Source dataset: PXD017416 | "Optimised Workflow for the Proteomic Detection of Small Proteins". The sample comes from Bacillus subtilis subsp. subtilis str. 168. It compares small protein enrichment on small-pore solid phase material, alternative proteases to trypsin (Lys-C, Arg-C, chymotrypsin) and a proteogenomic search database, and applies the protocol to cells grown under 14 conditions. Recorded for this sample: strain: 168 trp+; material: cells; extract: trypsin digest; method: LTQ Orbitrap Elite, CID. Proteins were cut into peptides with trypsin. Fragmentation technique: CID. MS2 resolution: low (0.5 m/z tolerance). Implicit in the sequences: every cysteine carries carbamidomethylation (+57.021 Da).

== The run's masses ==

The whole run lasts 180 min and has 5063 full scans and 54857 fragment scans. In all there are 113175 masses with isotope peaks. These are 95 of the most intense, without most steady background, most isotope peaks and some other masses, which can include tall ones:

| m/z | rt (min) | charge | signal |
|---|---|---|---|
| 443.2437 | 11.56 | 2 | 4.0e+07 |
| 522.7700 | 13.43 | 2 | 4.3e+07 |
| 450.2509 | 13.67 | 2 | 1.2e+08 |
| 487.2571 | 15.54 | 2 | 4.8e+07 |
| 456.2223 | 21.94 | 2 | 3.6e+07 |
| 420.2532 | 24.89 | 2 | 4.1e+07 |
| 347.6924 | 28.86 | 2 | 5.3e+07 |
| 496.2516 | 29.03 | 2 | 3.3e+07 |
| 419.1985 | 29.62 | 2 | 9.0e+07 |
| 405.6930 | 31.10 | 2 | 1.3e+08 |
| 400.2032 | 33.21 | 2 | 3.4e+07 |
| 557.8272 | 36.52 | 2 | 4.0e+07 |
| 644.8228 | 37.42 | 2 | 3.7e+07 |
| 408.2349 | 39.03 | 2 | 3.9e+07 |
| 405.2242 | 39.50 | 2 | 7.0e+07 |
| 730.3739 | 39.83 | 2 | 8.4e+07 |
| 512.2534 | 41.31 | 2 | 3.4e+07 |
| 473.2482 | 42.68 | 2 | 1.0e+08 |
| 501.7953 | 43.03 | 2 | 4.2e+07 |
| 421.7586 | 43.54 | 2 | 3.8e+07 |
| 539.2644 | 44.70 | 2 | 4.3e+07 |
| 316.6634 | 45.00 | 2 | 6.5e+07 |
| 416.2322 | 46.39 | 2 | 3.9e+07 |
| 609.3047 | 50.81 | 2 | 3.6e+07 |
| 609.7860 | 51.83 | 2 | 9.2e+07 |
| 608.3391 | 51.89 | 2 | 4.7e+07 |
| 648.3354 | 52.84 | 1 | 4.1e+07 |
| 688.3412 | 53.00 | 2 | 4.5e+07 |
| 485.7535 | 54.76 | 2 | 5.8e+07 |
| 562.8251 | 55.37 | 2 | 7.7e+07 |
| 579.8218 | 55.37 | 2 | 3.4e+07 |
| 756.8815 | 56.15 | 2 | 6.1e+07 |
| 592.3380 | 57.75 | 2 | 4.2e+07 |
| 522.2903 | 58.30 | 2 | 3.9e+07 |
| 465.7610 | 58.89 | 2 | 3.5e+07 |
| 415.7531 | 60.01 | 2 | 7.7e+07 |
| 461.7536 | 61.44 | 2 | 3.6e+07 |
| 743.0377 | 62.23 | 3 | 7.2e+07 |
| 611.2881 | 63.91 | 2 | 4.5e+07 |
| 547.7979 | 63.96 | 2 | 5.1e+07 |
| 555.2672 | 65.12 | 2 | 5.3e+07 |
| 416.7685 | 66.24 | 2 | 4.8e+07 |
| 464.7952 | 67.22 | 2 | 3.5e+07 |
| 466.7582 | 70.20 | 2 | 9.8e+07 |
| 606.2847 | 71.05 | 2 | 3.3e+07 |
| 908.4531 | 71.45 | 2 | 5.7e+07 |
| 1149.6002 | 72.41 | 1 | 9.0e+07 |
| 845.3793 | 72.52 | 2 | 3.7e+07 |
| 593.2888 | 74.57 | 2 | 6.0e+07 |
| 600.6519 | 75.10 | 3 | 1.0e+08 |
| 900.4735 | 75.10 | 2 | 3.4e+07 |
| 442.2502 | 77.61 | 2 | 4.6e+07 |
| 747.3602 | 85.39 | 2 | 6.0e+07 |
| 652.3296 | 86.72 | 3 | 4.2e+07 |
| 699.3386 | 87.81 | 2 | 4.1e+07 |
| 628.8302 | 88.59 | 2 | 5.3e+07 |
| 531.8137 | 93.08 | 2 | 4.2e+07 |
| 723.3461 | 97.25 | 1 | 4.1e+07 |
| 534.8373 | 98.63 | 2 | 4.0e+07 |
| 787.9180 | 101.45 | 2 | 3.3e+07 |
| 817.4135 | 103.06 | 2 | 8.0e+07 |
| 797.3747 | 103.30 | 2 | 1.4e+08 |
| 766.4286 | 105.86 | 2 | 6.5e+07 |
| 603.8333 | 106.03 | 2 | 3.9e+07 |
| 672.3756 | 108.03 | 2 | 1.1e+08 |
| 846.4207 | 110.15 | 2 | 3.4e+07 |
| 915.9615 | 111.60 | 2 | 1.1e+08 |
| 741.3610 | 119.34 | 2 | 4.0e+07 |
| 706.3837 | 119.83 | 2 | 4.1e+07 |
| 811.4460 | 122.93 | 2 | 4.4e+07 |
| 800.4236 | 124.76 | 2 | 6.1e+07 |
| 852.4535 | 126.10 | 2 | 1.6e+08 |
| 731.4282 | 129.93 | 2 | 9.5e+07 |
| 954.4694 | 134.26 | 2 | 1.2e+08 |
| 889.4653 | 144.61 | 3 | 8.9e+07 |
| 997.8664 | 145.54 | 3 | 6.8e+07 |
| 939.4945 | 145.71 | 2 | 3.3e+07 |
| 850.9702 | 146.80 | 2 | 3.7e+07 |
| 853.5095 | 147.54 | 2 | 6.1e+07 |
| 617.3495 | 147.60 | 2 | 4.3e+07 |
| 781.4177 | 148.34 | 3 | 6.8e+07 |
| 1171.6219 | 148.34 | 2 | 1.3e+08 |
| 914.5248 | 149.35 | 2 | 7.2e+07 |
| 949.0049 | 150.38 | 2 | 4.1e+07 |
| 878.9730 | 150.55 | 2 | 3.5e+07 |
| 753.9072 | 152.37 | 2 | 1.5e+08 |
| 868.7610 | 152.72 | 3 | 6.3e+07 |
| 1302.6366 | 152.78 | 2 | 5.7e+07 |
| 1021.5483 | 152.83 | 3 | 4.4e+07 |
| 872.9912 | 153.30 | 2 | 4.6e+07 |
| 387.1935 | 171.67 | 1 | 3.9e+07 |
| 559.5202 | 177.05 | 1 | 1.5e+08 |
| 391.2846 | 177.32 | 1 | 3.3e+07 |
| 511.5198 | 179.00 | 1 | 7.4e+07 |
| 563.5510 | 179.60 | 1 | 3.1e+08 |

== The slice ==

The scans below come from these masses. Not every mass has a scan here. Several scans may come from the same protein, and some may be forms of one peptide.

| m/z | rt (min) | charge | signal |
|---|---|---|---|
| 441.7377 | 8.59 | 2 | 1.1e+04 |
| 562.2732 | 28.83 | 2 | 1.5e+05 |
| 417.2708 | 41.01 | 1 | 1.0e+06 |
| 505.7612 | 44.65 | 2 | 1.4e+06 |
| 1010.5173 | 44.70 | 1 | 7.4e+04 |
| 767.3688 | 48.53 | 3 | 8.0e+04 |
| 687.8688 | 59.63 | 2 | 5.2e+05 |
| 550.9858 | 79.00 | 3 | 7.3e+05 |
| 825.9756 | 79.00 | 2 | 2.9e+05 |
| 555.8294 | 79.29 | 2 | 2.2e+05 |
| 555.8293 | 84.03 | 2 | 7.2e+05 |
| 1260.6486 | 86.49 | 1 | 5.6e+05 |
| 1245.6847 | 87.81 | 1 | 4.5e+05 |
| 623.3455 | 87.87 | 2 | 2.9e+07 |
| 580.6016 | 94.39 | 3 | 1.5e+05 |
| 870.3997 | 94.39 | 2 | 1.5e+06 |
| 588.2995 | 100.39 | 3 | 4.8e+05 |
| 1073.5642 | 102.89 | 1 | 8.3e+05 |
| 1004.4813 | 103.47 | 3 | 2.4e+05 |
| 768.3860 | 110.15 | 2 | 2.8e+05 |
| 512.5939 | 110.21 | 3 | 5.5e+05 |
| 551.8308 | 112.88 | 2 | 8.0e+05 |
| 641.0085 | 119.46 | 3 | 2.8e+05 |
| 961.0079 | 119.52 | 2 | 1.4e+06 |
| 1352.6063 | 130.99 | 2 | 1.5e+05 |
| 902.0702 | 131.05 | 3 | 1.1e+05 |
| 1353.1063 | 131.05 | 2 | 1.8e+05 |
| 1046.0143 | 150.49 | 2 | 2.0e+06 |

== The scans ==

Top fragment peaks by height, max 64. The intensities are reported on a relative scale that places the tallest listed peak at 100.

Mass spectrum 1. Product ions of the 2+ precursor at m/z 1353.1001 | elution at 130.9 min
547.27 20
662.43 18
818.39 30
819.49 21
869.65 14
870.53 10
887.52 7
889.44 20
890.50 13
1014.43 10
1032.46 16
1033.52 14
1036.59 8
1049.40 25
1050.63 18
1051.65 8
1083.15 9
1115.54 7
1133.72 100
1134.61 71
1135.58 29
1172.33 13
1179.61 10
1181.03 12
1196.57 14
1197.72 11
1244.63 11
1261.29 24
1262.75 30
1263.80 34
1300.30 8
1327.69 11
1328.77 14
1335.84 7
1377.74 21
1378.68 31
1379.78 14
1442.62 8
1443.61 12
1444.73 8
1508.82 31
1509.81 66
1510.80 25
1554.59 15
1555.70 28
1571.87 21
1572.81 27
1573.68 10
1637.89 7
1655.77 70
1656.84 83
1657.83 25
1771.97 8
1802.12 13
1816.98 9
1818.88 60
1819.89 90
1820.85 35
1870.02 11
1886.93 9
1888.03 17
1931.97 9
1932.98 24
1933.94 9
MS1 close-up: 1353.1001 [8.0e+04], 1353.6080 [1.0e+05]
Assignment: ALCQN[+0.9840]ADIYFMDEPFAGVDAATER, 0.85; ALCQ[+0.9840]NADIYFMDEPFAGVDAATER, 0.15
Positional isomers that this scan does not fully resolve.
Assigned peaks (first sequence):
| m/z | ion |
|---|---|
| 547.27 | y5 |
| 662.43 | y6 |
| 818.39 | y8 |
| 889.44 | y9 |
| 1036.59 | y10 |
| 1133.72 | y11 |
| 1262.75 | y12 |
| 1377.74 | y13 |
| 1508.82 | y14 |
| 1655.77 | y15 |
| 1818.88 | y16 |
| 1931.97 | y17 |
| 1181.03 | y21++ |
| 1261.29 | y22++ |
| 887.52 | b8 |
| 1328.77 | b11 |
| 1443.61 | b12 |
| 1572.81 | b13 |
| 1816.98 | b15 |
| 1888.03 | b16 |
| 1115.54 | y11-H2O |
| 1244.63 | y12-H2O |
| 1637.89 | y15-H2O |
| 869.65 | b8-H2O |
| 1032.46 | b9-H2O |
| 1179.61 | b10-H2O |
| 1554.59 | b13-H2O |
| 1555.70 | b13-NH3 |
| 1870.02 | b16-H2O |
| 890.50 | y9 iso1 |
| 1134.61 | y11 iso1 |
| 1444.73 | b12 iso1 |
| 1573.68 | b13 iso1 |
| 1656.84 | y15 iso1 |

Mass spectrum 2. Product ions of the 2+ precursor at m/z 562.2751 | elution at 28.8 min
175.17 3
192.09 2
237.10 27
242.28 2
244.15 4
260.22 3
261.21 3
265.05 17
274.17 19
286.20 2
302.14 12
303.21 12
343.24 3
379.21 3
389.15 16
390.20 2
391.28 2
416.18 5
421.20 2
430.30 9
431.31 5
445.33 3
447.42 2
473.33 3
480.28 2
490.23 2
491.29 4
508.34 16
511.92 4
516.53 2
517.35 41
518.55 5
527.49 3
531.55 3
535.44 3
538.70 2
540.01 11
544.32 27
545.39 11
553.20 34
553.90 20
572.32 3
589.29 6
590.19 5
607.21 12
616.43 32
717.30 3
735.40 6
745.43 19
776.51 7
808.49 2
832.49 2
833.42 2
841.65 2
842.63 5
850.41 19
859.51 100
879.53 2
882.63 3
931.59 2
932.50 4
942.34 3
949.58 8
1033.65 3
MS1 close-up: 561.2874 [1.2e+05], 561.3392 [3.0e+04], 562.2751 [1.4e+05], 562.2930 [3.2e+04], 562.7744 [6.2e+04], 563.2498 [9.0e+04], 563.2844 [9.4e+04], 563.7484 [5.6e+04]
Assignment: TYNEVQDVR, 0.99
Assigned peaks:
| m/z | ion |
|---|---|
| 175.17 | y1 |
| 274.17 | y2 |
| 389.15 | y3 |
| 517.35 | y4 |
| 616.43 | y5 |
| 745.43 | y6 |
| 859.51 | y7 |
| 430.30 | y7++ |
| 511.92 | y8++ |
| 265.05 | b2 |
| 379.21 | b3 |
| 508.34 | b4 |
| 607.21 | b5 |
| 735.40 | b6 |
| 850.41 | b7 |
| 949.58 | b8 |
| 490.23 | b4-H2O |
| 491.29 | b4-NH3 |
| 589.29 | b5-H2O |
| 717.30 | b6-H2O |
| 832.49 | b7-H2O |
| 931.59 | b8-H2O |
| 932.50 | b8-NH3 |
| 237.10 | a2 |
| 480.28 | a4 |
| 553.20 | p-H2O++ |
| 390.20 | y3 iso1 |
| 518.55 | y4 iso1 |

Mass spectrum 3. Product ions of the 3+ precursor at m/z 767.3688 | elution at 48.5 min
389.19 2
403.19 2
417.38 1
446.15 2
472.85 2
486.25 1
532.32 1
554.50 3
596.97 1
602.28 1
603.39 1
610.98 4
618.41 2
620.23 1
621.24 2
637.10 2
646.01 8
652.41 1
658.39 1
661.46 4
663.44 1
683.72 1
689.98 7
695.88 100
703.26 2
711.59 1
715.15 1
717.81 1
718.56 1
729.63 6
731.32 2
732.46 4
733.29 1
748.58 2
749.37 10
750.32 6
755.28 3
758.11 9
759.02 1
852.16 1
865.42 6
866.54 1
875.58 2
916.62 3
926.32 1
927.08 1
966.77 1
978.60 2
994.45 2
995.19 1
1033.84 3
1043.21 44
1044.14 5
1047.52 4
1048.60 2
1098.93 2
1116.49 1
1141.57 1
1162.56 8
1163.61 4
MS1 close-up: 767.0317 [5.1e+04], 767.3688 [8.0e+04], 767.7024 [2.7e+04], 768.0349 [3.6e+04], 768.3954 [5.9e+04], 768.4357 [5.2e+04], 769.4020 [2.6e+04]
Assignment: unidentified

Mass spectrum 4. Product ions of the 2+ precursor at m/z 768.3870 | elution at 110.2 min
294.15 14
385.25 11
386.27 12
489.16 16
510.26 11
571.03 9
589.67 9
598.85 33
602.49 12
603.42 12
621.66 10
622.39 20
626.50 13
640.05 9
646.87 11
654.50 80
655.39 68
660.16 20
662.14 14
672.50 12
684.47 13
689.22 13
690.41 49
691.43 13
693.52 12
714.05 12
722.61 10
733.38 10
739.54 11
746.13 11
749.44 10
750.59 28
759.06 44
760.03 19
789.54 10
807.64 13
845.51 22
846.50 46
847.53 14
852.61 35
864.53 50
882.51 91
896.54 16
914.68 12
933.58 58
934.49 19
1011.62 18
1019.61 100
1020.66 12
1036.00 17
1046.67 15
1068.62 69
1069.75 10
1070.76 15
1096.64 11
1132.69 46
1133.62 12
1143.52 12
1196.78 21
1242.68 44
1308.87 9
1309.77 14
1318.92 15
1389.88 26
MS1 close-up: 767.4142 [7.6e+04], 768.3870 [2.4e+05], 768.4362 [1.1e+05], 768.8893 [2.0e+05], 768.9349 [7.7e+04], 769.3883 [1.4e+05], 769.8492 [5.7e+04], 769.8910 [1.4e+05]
Assignment: GCSVLHLDFNVFK, 0.99
Assigned peaks:
| m/z | ion |
|---|---|
| 294.15 | y2 |
| 654.50 | y5 |
| 385.25 | y6++ |
| 882.51 | y7 |
| 1019.61 | y8 |
| 1132.69 | y9 |
| 1318.92 | y11 |
| 660.16 | y11++ |
| 1143.52 | b10 |
| 1242.68 | b11 |
| 1389.88 | b12 |
| 386.27 | b4-H2O |
| 749.44 | b7-H2O |
| 1011.62 | b9-H2O |
| 864.53 | b8-H2O or y7-H2O |
| 759.06 | p-H2O++ |
| 1020.66 | y8 iso1 |
| 1133.62 | y9 iso1 |

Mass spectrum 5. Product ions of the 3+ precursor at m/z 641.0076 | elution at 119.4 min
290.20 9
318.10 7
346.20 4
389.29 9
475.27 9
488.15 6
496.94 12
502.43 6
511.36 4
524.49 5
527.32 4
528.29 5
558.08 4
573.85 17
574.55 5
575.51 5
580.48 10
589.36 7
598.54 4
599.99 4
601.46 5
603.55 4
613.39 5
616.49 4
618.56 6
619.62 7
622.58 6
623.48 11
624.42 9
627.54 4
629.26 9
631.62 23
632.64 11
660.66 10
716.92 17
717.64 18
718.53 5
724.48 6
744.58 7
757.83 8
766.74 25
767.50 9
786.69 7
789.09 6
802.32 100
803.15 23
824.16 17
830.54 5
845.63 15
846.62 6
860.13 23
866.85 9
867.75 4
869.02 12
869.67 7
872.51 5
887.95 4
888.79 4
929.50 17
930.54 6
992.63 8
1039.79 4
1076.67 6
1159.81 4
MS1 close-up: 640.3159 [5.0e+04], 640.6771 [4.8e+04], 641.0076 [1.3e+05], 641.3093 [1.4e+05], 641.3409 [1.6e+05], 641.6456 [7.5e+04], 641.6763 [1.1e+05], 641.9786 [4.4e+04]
Assignment: IAFGPTENVFTIENLQK, 0.99
Assigned peaks:
| m/z | ion |
|---|---|
| 502.43 | y4 |
| 631.62 | y5 |
| 744.58 | y6 |
| 845.63 | y7 |
| 992.63 | y8 |
| 496.94 | y8++ |
| 603.55 | y10++ |
| 869.02 | y15++ |
| 389.29 | b4 |
| 830.54 | b8 |
| 929.50 | b9 |
| 1076.67 | b10 |
| 589.36 | b11++ |
| 824.16 | b15++ |
| 613.39 | y5-H2O |
| 860.13 | y15-H2O++ |
| 580.48 | b11-H2O++ |
| 632.64 | y5 iso1 |
| 846.62 | y7 iso1 |
| 930.54 | b9 iso1 |

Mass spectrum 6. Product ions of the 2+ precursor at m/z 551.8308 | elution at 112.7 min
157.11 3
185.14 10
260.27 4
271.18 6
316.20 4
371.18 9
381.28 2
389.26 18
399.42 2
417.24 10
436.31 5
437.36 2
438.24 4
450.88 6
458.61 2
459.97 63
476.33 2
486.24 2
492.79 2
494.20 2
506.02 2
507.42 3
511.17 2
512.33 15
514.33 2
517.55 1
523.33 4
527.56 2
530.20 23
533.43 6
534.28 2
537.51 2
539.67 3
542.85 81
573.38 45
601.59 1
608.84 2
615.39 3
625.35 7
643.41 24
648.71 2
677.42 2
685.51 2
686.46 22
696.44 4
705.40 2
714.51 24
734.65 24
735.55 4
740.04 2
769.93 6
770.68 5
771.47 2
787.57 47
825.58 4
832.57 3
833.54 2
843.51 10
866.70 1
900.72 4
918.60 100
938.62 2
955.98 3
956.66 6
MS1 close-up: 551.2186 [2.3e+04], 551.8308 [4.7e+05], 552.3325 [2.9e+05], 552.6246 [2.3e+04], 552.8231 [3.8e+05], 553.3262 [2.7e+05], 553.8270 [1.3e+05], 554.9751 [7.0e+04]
Assignment: AIMTLLAELK, 0.99
Assigned peaks:
| m/z | ion |
|---|---|
| 260.27 | y2 |
| 389.26 | y3 |
| 573.38 | y5 |
| 686.46 | y6 |
| 787.57 | y7 |
| 918.60 | y8 |
| 459.97 | y8++ |
| 185.14 | b2 |
| 316.20 | b3 |
| 417.24 | b4 |
| 530.20 | b5 |
| 643.41 | b6 |
| 714.51 | b7 |
| 843.51 | b8 |
| 956.66 | b9 |
| 371.18 | y3-H2O |
| 512.33 | b5-H2O |
| 625.35 | b6-H2O |
| 696.44 | b7-H2O |
| 825.58 | b8-H2O |
| 157.11 | a2 |
| 615.39 | a6 |
| 542.85 | p-H2O++ |

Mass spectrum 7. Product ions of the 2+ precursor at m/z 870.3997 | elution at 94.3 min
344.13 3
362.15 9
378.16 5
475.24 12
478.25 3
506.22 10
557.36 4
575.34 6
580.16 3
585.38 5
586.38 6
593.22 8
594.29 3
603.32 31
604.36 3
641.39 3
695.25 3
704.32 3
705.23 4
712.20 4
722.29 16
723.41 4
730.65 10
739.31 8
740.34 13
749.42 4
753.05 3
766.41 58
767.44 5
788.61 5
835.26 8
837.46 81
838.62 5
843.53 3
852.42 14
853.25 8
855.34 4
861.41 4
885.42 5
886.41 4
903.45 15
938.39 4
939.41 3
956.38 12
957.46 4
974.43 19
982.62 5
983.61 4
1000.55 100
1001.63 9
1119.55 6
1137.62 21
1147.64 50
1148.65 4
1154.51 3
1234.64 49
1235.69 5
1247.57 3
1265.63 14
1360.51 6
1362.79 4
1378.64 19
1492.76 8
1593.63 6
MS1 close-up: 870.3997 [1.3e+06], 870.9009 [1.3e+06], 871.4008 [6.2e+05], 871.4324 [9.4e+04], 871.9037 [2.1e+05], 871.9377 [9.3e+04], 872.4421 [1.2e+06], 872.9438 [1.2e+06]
Assignment: FDDQSFYAYQLNTK, 0.99
Assigned peaks:
| m/z | ion |
|---|---|
| 362.15 | y3 |
| 475.24 | y4 |
| 603.32 | y5 |
| 766.41 | y6 |
| 837.46 | y7 |
| 1000.55 | y8 |
| 1147.64 | y9 |
| 1234.64 | y10 |
| 1362.79 | y11 |
| 739.31 | y12++ |
| 378.16 | b3 |
| 506.22 | b4 |
| 593.22 | b5 |
| 740.34 | b6 |
| 903.45 | b7 |
| 974.43 | b8 |
| 1137.62 | b9 |
| 1265.63 | b10 |
| 1378.64 | b11 |
| 1492.76 | b12 |
| 1593.63 | b13 |
| 585.38 | y5-H2O |
| 586.38 | y5-NH3 |
| 749.42 | y6-NH3 |
| 982.62 | y8-H2O |
| 730.65 | y12-H2O++ |
| 575.34 | b5-H2O |
| 722.29 | b6-H2O |
| 885.42 | b7-H2O |
| 956.38 | b8-H2O |
| 1119.55 | b9-H2O |
| 1247.57 | b10-H2O |
| 478.25 | a4 |
| 861.41 | p-H2O++ |
| 594.29 | b5 iso1 |
| 604.36 | y5 iso1 |
| 767.44 | y6 iso1 |
| 838.62 | y7 iso1 |
| 1001.63 | y8 iso1 |
| 1148.65 | y9 iso1 |
| 1235.69 | y10 iso1 |

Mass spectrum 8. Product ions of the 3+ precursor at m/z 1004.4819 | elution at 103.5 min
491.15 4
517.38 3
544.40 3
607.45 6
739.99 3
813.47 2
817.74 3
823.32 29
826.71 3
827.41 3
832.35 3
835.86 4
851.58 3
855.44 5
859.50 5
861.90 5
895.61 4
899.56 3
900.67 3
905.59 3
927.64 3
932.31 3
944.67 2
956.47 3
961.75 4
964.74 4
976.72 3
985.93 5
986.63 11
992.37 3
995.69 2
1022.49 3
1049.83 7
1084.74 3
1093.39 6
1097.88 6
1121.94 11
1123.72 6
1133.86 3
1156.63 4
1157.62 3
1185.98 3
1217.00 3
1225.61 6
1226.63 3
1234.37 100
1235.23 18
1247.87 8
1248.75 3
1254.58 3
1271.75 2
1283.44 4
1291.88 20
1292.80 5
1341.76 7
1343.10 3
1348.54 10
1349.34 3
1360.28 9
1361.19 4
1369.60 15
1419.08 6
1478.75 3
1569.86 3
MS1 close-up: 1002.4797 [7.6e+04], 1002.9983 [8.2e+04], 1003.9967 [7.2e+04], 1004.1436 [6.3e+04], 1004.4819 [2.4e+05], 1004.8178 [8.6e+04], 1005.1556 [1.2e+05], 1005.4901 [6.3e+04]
Assignment: ESVLDPQGSAVQ[+0.9840]HALHSMTYNEVQDVR, 0.65; ESVLDPQ[+0.9840]GSAVQHALHSMTYNEVQDVR, 0.25
Positional isomers that this scan does not fully resolve.
Assigned peaks (first sequence):
| m/z | ion |
|---|---|
| 517.38 | y4 |
| 859.50 | y7 |
| 1022.49 | y8 |
| 1123.72 | y9 |
| 1254.58 | y10 |
| 1341.76 | y11 |
| 1478.75 | y12 |
| 1121.94 | y20++ |
| 1234.37 | y22++ |
| 1291.88 | y23++ |
| 1348.54 | y24++ |
| 544.40 | b5 |
| 995.69 | b19++ |
| 1247.87 | b23++ |
| 1369.60 | b25++ |
| 895.61 | b9-H2O |
| 986.63 | b19-H2O++ |

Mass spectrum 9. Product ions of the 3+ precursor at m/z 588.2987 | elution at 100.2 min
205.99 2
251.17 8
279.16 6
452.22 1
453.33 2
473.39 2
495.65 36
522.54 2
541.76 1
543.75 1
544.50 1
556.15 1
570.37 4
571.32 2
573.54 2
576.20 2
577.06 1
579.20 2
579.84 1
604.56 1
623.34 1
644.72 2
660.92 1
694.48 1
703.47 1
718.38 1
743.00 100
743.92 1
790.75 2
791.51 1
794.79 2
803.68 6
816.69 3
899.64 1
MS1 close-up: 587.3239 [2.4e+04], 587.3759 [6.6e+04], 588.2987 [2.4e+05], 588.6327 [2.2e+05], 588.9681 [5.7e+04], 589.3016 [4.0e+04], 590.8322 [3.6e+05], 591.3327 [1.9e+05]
Assignment: MFPVELDNVTVAYHK, 0.90
Assigned peaks:
| m/z | ion |
|---|---|
| 644.72 | y11++ |
| 743.00 | y13++ |
| 495.65 | y13+++ |
| 816.69 | y14++ |
| 279.16 | b2 |
| 251.17 | a2 |

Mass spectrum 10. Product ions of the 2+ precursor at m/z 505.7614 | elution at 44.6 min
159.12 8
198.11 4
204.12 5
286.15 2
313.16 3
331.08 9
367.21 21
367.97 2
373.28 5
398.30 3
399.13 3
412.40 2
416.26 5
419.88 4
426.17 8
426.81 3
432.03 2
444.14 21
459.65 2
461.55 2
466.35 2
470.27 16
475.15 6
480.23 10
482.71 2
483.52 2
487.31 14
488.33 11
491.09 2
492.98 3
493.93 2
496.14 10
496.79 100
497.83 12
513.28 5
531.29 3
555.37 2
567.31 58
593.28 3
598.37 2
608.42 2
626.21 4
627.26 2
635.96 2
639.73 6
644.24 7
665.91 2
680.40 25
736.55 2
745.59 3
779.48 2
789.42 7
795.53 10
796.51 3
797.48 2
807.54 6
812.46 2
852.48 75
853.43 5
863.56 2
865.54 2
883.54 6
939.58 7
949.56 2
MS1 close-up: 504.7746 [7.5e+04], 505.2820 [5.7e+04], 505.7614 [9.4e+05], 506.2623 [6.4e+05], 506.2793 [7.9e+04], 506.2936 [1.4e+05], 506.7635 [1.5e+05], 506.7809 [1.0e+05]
Assignment: ASGDISIYGK, 0.99
Assigned peaks:
| m/z | ion |
|---|---|
| 204.12 | y2 |
| 367.21 | y3 |
| 480.23 | y4 |
| 567.31 | y5 |
| 680.40 | y6 |
| 795.53 | y7 |
| 398.30 | y7++ |
| 852.48 | y8 |
| 426.81 | y8++ |
| 939.58 | y9 |
| 470.27 | y9++ |
| 159.12 | b2 |
| 331.08 | b4 |
| 444.14 | b5 |
| 531.29 | b6 |
| 644.24 | b7 |
| 807.54 | b8 |
| 198.11 | b3-H2O |
| 313.16 | b4-H2O |
| 426.17 | b5-H2O |
| 513.28 | b6-H2O |
| 626.21 | b7-H2O |
| 789.42 | b8-H2O |
| 416.26 | a5 |
| 496.79 | p-H2O++ |
| 627.26 | b7-H2O iso1 |
| 796.51 | y7 iso1 |
| 853.43 | y8 iso1 |

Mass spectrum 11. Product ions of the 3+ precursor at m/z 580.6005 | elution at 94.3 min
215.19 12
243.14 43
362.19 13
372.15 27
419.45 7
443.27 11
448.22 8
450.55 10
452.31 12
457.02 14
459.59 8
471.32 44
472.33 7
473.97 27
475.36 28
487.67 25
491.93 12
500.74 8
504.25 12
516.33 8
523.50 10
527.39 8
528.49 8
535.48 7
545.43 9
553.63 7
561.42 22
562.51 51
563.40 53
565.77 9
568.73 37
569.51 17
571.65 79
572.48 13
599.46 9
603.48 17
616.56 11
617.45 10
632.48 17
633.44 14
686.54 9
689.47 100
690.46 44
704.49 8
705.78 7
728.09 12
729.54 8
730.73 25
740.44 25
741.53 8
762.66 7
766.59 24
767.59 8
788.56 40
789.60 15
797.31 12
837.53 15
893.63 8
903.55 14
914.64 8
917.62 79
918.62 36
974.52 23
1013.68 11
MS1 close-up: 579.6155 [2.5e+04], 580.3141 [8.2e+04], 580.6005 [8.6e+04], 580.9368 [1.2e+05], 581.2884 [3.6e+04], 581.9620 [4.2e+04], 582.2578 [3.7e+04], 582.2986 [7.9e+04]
Same neutral mass as scan 7, at another charge and at about the same time. Shared peaks include scan 7's b6, b7, b8, y3, y4, y5, y6 and y7.
Assignment: FDDQSFYAYQLNTK, 0.99
Assigned peaks:
| m/z | ion |
|---|---|
| 362.19 | y3 |
| 475.36 | y4 |
| 603.48 | y5 |
| 766.59 | y6 |
| 837.53 | y7 |
| 419.45 | y7++ |
| 500.74 | y8++ |
| 740.44 | b6 |
| 903.55 | b7 |
| 452.31 | b7++ |
| 974.52 | b8 |
| 443.27 | b7-H2O++ |
| 797.31 | y13++ or b13++ |
| 741.53 | b6 iso1 |
| 767.59 | y6 iso1 |

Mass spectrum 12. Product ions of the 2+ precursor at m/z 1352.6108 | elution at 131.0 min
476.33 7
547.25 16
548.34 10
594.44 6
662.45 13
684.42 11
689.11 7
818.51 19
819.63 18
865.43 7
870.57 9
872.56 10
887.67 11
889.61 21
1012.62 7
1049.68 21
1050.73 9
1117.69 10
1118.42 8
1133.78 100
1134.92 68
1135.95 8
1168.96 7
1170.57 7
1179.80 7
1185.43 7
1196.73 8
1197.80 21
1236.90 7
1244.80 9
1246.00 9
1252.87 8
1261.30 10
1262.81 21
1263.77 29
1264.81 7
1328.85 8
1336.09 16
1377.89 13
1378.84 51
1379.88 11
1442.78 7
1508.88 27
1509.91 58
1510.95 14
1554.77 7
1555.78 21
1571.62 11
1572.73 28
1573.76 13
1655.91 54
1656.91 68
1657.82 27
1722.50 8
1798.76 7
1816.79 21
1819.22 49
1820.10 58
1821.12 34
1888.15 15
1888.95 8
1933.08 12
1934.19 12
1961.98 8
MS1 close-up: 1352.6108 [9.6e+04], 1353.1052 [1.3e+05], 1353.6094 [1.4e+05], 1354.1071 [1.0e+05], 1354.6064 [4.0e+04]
Relative to scan 1, the neutral mass is about 0.98 Da lighter. Shared peaks include scan 1's y8, y9, y11, y12, y13, y14, y15 and y16.
Assignment: ALCQNADIYFMDEPFAGVDAATER, 0.90
Assigned peaks:
| m/z | ion |
|---|---|
| 476.33 | y4 |
| 662.45 | y6 |
| 818.51 | y8 |
| 889.61 | y9 |
| 1133.78 | y11 |
| 1262.81 | y12 |
| 1377.89 | y13 |
| 1508.88 | y14 |
| 1655.91 | y15 |
| 1819.22 | y16 |
| 1049.68 | b9 |
| 1196.73 | b10 |
| 1442.78 | b12 |
| 872.56 | y9-NH3 |
| 1244.80 | y12-H2O |
| 1179.80 | b10-NH3 |
| 1554.77 | b13-NH3 |
| 1050.73 | b9 iso1 |
| 1134.92 | y11 iso1 |
| 1246.00 | y12-H2O iso1 |
| 1656.91 | y15 iso1 |
| 1820.10 | y16 iso1 |

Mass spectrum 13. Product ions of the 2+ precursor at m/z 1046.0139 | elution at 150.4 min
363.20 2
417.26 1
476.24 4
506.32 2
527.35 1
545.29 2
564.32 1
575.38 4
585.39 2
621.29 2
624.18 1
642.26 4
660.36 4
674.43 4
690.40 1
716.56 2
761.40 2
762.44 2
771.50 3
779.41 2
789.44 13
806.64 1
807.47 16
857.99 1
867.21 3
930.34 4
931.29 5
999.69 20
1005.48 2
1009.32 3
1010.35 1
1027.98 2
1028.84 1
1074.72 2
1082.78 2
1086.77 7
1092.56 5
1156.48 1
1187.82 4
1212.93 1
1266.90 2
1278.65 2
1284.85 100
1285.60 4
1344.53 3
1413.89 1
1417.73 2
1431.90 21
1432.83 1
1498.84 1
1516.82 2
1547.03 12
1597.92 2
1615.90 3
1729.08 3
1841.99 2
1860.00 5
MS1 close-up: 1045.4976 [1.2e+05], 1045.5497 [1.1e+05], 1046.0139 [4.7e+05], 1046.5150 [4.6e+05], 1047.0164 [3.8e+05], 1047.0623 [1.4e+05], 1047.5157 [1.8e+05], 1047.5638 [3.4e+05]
Assignment: GSVDWDFPTSPLDVVLMGR, 0.99
Assigned peaks:
| m/z | ion |
|---|---|
| 476.24 | y4 |
| 575.38 | y5 |
| 674.43 | y6 |
| 999.69 | y9 |
| 1086.77 | y10 |
| 1187.82 | y11 |
| 1284.85 | y12 |
| 1431.90 | y13 |
| 716.56 | y13++ |
| 1547.03 | y14 |
| 867.21 | y15++ |
| 660.36 | b6 |
| 807.47 | b7 |
| 1005.48 | b9 |
| 1092.56 | b10 |
| 1417.73 | b13 |
| 1516.82 | b14 |
| 1615.90 | b15 |
| 1729.08 | b16 |
| 1860.00 | b17 |
| 771.50 | y7-H2O |
| 1413.89 | y13-H2O |
| 527.35 | b5-H2O |
| 642.26 | b6-H2O |
| 789.44 | b7-H2O |
| 1074.72 | b10-H2O |
| 1498.84 | b14-H2O |
| 1597.92 | b15-H2O |
| 1841.99 | b17-H2O |
| 1432.83 | y13 iso1 |

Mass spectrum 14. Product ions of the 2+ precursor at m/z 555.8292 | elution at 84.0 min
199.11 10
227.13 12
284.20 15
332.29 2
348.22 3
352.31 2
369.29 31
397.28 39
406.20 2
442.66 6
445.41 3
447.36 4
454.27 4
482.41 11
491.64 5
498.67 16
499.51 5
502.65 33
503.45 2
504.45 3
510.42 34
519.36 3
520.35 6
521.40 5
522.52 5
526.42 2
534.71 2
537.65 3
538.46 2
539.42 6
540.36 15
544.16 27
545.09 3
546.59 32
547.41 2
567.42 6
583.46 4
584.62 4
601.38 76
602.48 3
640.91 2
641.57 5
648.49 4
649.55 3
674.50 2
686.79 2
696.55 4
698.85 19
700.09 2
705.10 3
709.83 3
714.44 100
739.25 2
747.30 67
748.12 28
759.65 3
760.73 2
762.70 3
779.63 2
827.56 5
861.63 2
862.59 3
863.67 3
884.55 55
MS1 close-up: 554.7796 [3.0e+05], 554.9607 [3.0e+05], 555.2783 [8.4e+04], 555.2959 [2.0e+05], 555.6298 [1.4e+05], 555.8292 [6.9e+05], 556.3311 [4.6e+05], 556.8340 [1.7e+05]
Assignment: LIGIIGPN[+0.9840]GAGK, 0.98
Assigned peaks:
| m/z | ion |
|---|---|
| 332.29 | y4 |
| 447.36 | y5 |
| 544.16 | y6 |
| 601.38 | y7 |
| 714.44 | y8 |
| 827.56 | y9 |
| 884.55 | y10 |
| 227.13 | b2 |
| 284.20 | b3 |
| 397.28 | b4 |
| 510.42 | b5 |
| 567.42 | b6 |
| 779.63 | b8 |
| 199.11 | a2 |
| 369.29 | a4 |
| 482.41 | a5 |
| 539.42 | a6 |
| 546.59 | p-H2O++ |
| 545.09 | y6 iso1 |
| 602.48 | y7 iso1 |

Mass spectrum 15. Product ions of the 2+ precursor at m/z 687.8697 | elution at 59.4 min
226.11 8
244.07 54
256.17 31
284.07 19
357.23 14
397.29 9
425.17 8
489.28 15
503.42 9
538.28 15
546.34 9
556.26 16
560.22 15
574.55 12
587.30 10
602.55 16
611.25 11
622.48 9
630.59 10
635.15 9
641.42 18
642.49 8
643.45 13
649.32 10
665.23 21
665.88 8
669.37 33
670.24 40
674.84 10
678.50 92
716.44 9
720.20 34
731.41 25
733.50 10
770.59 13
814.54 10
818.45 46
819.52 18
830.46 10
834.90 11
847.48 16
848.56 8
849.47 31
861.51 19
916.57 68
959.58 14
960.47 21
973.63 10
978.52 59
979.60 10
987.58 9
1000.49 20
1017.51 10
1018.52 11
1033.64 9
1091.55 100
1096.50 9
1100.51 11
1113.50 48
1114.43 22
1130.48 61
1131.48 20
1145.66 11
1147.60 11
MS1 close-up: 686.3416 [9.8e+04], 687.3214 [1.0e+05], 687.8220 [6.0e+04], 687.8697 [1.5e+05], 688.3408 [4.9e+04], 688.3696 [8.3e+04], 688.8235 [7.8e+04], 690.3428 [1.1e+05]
Assignment: IIESISGNASLNR with an M+1 precursor, 0.90
Assigned peaks:
| m/z | ion |
|---|---|
| 489.28 | y4 |
| 560.22 | y5 |
| 731.41 | y7 |
| 818.45 | y8 |
| 1018.52 | y10 |
| 1147.60 | y11 |
| 574.55 | y11++ |
| 556.26 | b5 |
| 643.45 | b6 |
| 814.54 | b8 |
| 425.17 | b4-H2O |
| 538.28 | b5-H2O |
| 678.50 | p-H2O++ |
| 819.52 | y8 iso1 |

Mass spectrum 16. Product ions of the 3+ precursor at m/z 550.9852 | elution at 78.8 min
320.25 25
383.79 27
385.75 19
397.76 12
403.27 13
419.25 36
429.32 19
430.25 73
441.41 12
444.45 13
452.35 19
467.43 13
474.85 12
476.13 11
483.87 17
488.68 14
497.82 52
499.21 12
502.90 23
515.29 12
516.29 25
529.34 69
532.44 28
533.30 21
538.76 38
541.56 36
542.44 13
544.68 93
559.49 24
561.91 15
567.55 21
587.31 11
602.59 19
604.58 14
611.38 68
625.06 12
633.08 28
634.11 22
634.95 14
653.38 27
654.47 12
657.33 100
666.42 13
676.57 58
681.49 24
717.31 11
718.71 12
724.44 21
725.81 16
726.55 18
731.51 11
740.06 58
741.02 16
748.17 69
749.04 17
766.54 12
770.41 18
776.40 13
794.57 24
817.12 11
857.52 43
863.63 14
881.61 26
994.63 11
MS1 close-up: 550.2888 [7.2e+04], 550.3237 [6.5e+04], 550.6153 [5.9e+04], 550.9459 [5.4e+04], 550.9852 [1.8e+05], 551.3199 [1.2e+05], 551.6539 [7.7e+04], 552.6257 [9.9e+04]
Assignment: KPVLQDISLQVPEGK, 0.99
Assigned peaks:
| m/z | ion |
|---|---|
| 430.25 | y4 |
| 529.34 | y5 |
| 657.33 | y6 |
| 770.41 | y7 |
| 385.75 | y7++ |
| 857.52 | y8 |
| 429.32 | y8++ |
| 681.49 | b6 |
| 794.57 | b7 |
| 397.76 | b7++ |
| 881.61 | b8 |
| 441.41 | b8++ |
| 994.63 | b9 |
| 497.82 | b9++ |
| 561.91 | b10++ |
| 611.38 | b11++ |
| 724.44 | b13++ |

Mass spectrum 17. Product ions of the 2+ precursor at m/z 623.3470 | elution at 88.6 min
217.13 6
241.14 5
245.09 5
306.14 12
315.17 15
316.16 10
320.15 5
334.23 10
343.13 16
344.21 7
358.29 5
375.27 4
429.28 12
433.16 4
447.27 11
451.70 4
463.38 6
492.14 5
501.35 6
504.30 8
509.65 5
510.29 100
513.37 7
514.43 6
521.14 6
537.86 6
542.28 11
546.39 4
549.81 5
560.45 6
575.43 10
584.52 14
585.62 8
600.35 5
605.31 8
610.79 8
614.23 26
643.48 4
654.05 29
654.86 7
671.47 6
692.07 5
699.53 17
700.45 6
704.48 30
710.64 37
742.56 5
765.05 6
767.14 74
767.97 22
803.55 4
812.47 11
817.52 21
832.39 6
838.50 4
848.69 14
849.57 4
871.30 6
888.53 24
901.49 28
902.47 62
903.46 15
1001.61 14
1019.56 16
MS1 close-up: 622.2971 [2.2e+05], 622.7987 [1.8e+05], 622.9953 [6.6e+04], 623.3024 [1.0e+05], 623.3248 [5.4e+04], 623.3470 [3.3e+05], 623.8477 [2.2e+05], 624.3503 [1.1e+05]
Assignment: MLIAIEAETVR, 0.99
Assigned peaks:
| m/z | ion |
|---|---|
| 375.27 | y3 |
| 504.30 | y4 |
| 575.43 | y5 |
| 704.48 | y6 |
| 817.52 | y7 |
| 888.53 | y8 |
| 1001.61 | y9 |
| 501.35 | y9++ |
| 245.09 | b2 |
| 429.28 | b4 |
| 542.28 | b5 |
| 671.47 | b6 |
| 742.56 | b7 |
| 217.13 | a2 |
| 643.48 | a6 |
| 614.23 | p-H2O++ |

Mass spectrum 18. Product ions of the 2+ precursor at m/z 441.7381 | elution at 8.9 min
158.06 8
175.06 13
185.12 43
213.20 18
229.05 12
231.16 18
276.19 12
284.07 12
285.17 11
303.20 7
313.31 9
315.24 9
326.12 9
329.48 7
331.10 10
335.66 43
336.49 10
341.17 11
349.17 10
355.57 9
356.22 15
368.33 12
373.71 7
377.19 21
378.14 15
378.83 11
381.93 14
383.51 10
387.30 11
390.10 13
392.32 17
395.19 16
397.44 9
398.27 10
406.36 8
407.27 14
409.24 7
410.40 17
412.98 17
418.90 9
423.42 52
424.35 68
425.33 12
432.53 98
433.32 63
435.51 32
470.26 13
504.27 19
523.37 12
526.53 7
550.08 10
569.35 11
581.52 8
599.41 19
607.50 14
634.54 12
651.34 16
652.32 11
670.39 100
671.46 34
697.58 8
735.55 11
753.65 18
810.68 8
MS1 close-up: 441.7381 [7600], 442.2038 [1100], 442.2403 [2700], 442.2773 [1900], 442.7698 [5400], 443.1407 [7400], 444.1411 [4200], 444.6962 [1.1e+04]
Assignment: VLAEGHKE, 0.99
Assigned peaks:
| m/z | ion |
|---|---|
| 276.19 | y2 |
| 599.41 | y5 |
| 670.39 | y6 |
| 335.66 | y6++ |
| 392.32 | y7++ |
| 213.20 | b2 |
| 284.07 | b3 |
| 607.50 | b6 |
| 735.55 | b7 |
| 581.52 | y5-H2O |
| 185.12 | a2 |
| 395.19 | b4-H2O or y3-H2O |
| 470.26 | y4 or b5 |
| 432.53 | p-H2O++ |
| 671.46 | y6 iso1 |

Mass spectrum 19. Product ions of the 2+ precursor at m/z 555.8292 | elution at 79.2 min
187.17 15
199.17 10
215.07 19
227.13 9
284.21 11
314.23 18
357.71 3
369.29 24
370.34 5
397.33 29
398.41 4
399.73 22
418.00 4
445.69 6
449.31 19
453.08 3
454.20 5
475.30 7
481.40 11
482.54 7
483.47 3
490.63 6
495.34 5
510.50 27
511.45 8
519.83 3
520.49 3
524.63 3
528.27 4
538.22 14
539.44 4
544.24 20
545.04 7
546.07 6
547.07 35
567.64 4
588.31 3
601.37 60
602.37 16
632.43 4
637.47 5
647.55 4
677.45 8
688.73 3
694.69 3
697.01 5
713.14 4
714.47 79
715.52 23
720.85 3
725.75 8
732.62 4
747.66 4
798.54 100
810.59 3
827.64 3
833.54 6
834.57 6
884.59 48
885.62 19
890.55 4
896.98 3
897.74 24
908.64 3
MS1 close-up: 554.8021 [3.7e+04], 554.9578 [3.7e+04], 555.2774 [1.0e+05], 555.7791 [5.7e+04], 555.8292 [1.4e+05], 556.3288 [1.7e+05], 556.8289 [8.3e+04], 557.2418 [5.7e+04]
Same precursor as scan 14, but 5 min earlier. Recurring here: scan 14's b3, b4, b5, y6, y7, y8, y9 and y10.
Assignment: LIGIIGPN[+0.9840]GAGK, 0.70
Assigned peaks:
| m/z | ion |
|---|---|
| 544.24 | y6 |
| 601.37 | y7 |
| 714.47 | y8 |
| 357.71 | y8++ |
| 827.64 | y9 |
| 884.59 | y10 |
| 227.13 | b2 |
| 284.21 | b3 |
| 397.33 | b4 |
| 510.50 | b5 |
| 187.17 | y2-NH3 |
| 314.23 | y4-H2O |
| 810.59 | y9-NH3 |
| 890.55 | b10-NH3 |
| 199.17 | a2 |
| 369.29 | a4 |
| 547.07 | p-H2O++ |
| 398.41 | b4 iso1 |
| 511.45 | b5 iso1 |
| 602.37 | y7 iso1 |
| 715.52 | y8 iso1 |
| 885.62 | y10 iso1 |

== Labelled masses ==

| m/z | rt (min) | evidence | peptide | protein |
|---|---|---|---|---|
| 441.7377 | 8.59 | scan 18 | VLAEGHKE | mntB |
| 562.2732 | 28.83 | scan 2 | TYNEVQDVR | purS |
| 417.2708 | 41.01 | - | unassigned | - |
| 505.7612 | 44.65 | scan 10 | ASGDISIYGK | mntB |
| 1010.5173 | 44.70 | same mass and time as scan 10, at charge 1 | ASGDISIYGK | mntB |
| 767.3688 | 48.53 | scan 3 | unassigned | - |
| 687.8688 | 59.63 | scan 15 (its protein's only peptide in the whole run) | IIESISGNASLNR with an M+1 precursor | ntdR (rests on one peptide) |
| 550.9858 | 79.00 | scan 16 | KPVLQDISLQVPEGK | mntB |
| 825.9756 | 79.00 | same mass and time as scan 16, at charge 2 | KPVLQDISLQVPEGK | mntB |
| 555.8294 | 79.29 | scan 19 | LIGIIGPN[+0.9840]GAGK (uncertain) | mntB, if the peptide is right |
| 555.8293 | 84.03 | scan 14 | LIGIIGPN[+0.9840]GAGK | mntB |
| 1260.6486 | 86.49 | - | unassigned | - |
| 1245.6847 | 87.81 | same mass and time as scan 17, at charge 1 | MLIAIEAETVR | yxiG |
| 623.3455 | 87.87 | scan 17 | MLIAIEAETVR | yxiG |
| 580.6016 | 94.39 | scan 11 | FDDQSFYAYQLNTK | yxiG |
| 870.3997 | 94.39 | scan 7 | FDDQSFYAYQLNTK | yxiG |
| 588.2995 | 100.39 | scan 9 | MFPVELDNVTVAYHK | mntB |
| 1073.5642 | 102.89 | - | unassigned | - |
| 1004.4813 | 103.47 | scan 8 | ESVLDPQGSAVQ[+0.9840]HALHSMTYNEVQDVR (site uncertain) | purS |
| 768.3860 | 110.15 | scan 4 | GCSVLHLDFNVFK | yxiG |
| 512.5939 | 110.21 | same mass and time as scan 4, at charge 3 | GCSVLHLDFNVFK | yxiG |
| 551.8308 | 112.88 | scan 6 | AIMTLLAELK | mntB |
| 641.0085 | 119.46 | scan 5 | IAFGPTENVFTIENLQK | mntB |
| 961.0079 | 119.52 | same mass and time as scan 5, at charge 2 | IAFGPTENVFTIENLQK | mntB |
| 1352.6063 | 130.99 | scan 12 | ALCQNADIYFMDEPFAGVDAATER | mntB |
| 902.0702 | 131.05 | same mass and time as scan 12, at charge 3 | ALCQNADIYFMDEPFAGVDAATER | mntB |
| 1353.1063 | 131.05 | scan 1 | ALCQN[+0.9840]ADIYFMDEPFAGVDAATER (site uncertain) | mntB |
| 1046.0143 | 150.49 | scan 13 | GSVDWDFPTSPLDVVLMGR | mntB |

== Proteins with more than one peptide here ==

- Scans 1, 5, 6, 9, 10, 12, 13, 14, 16 and 18: 9 peptides of Manganese transport system ATP-binding protein MntB (mntB, O34338). These scans cover residues 1-42, 56-65, 81-99, 150-183, 214-230 and 243-250 of its 250 residues. Scan 19 may belong here too.
- Scans 2 and 8: 2 peptides of Phosphoribosylformylglycinamidine synthase subunit PurS (purS, P12049). These scans cover residues 12-38 of its 84 residues.
- Scans 4, 7, 11 and 17: 3 peptides of Uncharacterized protein YxiG (yxiG, P42299). These scans cover residues 17-29 and 114-138 of its 138 residues.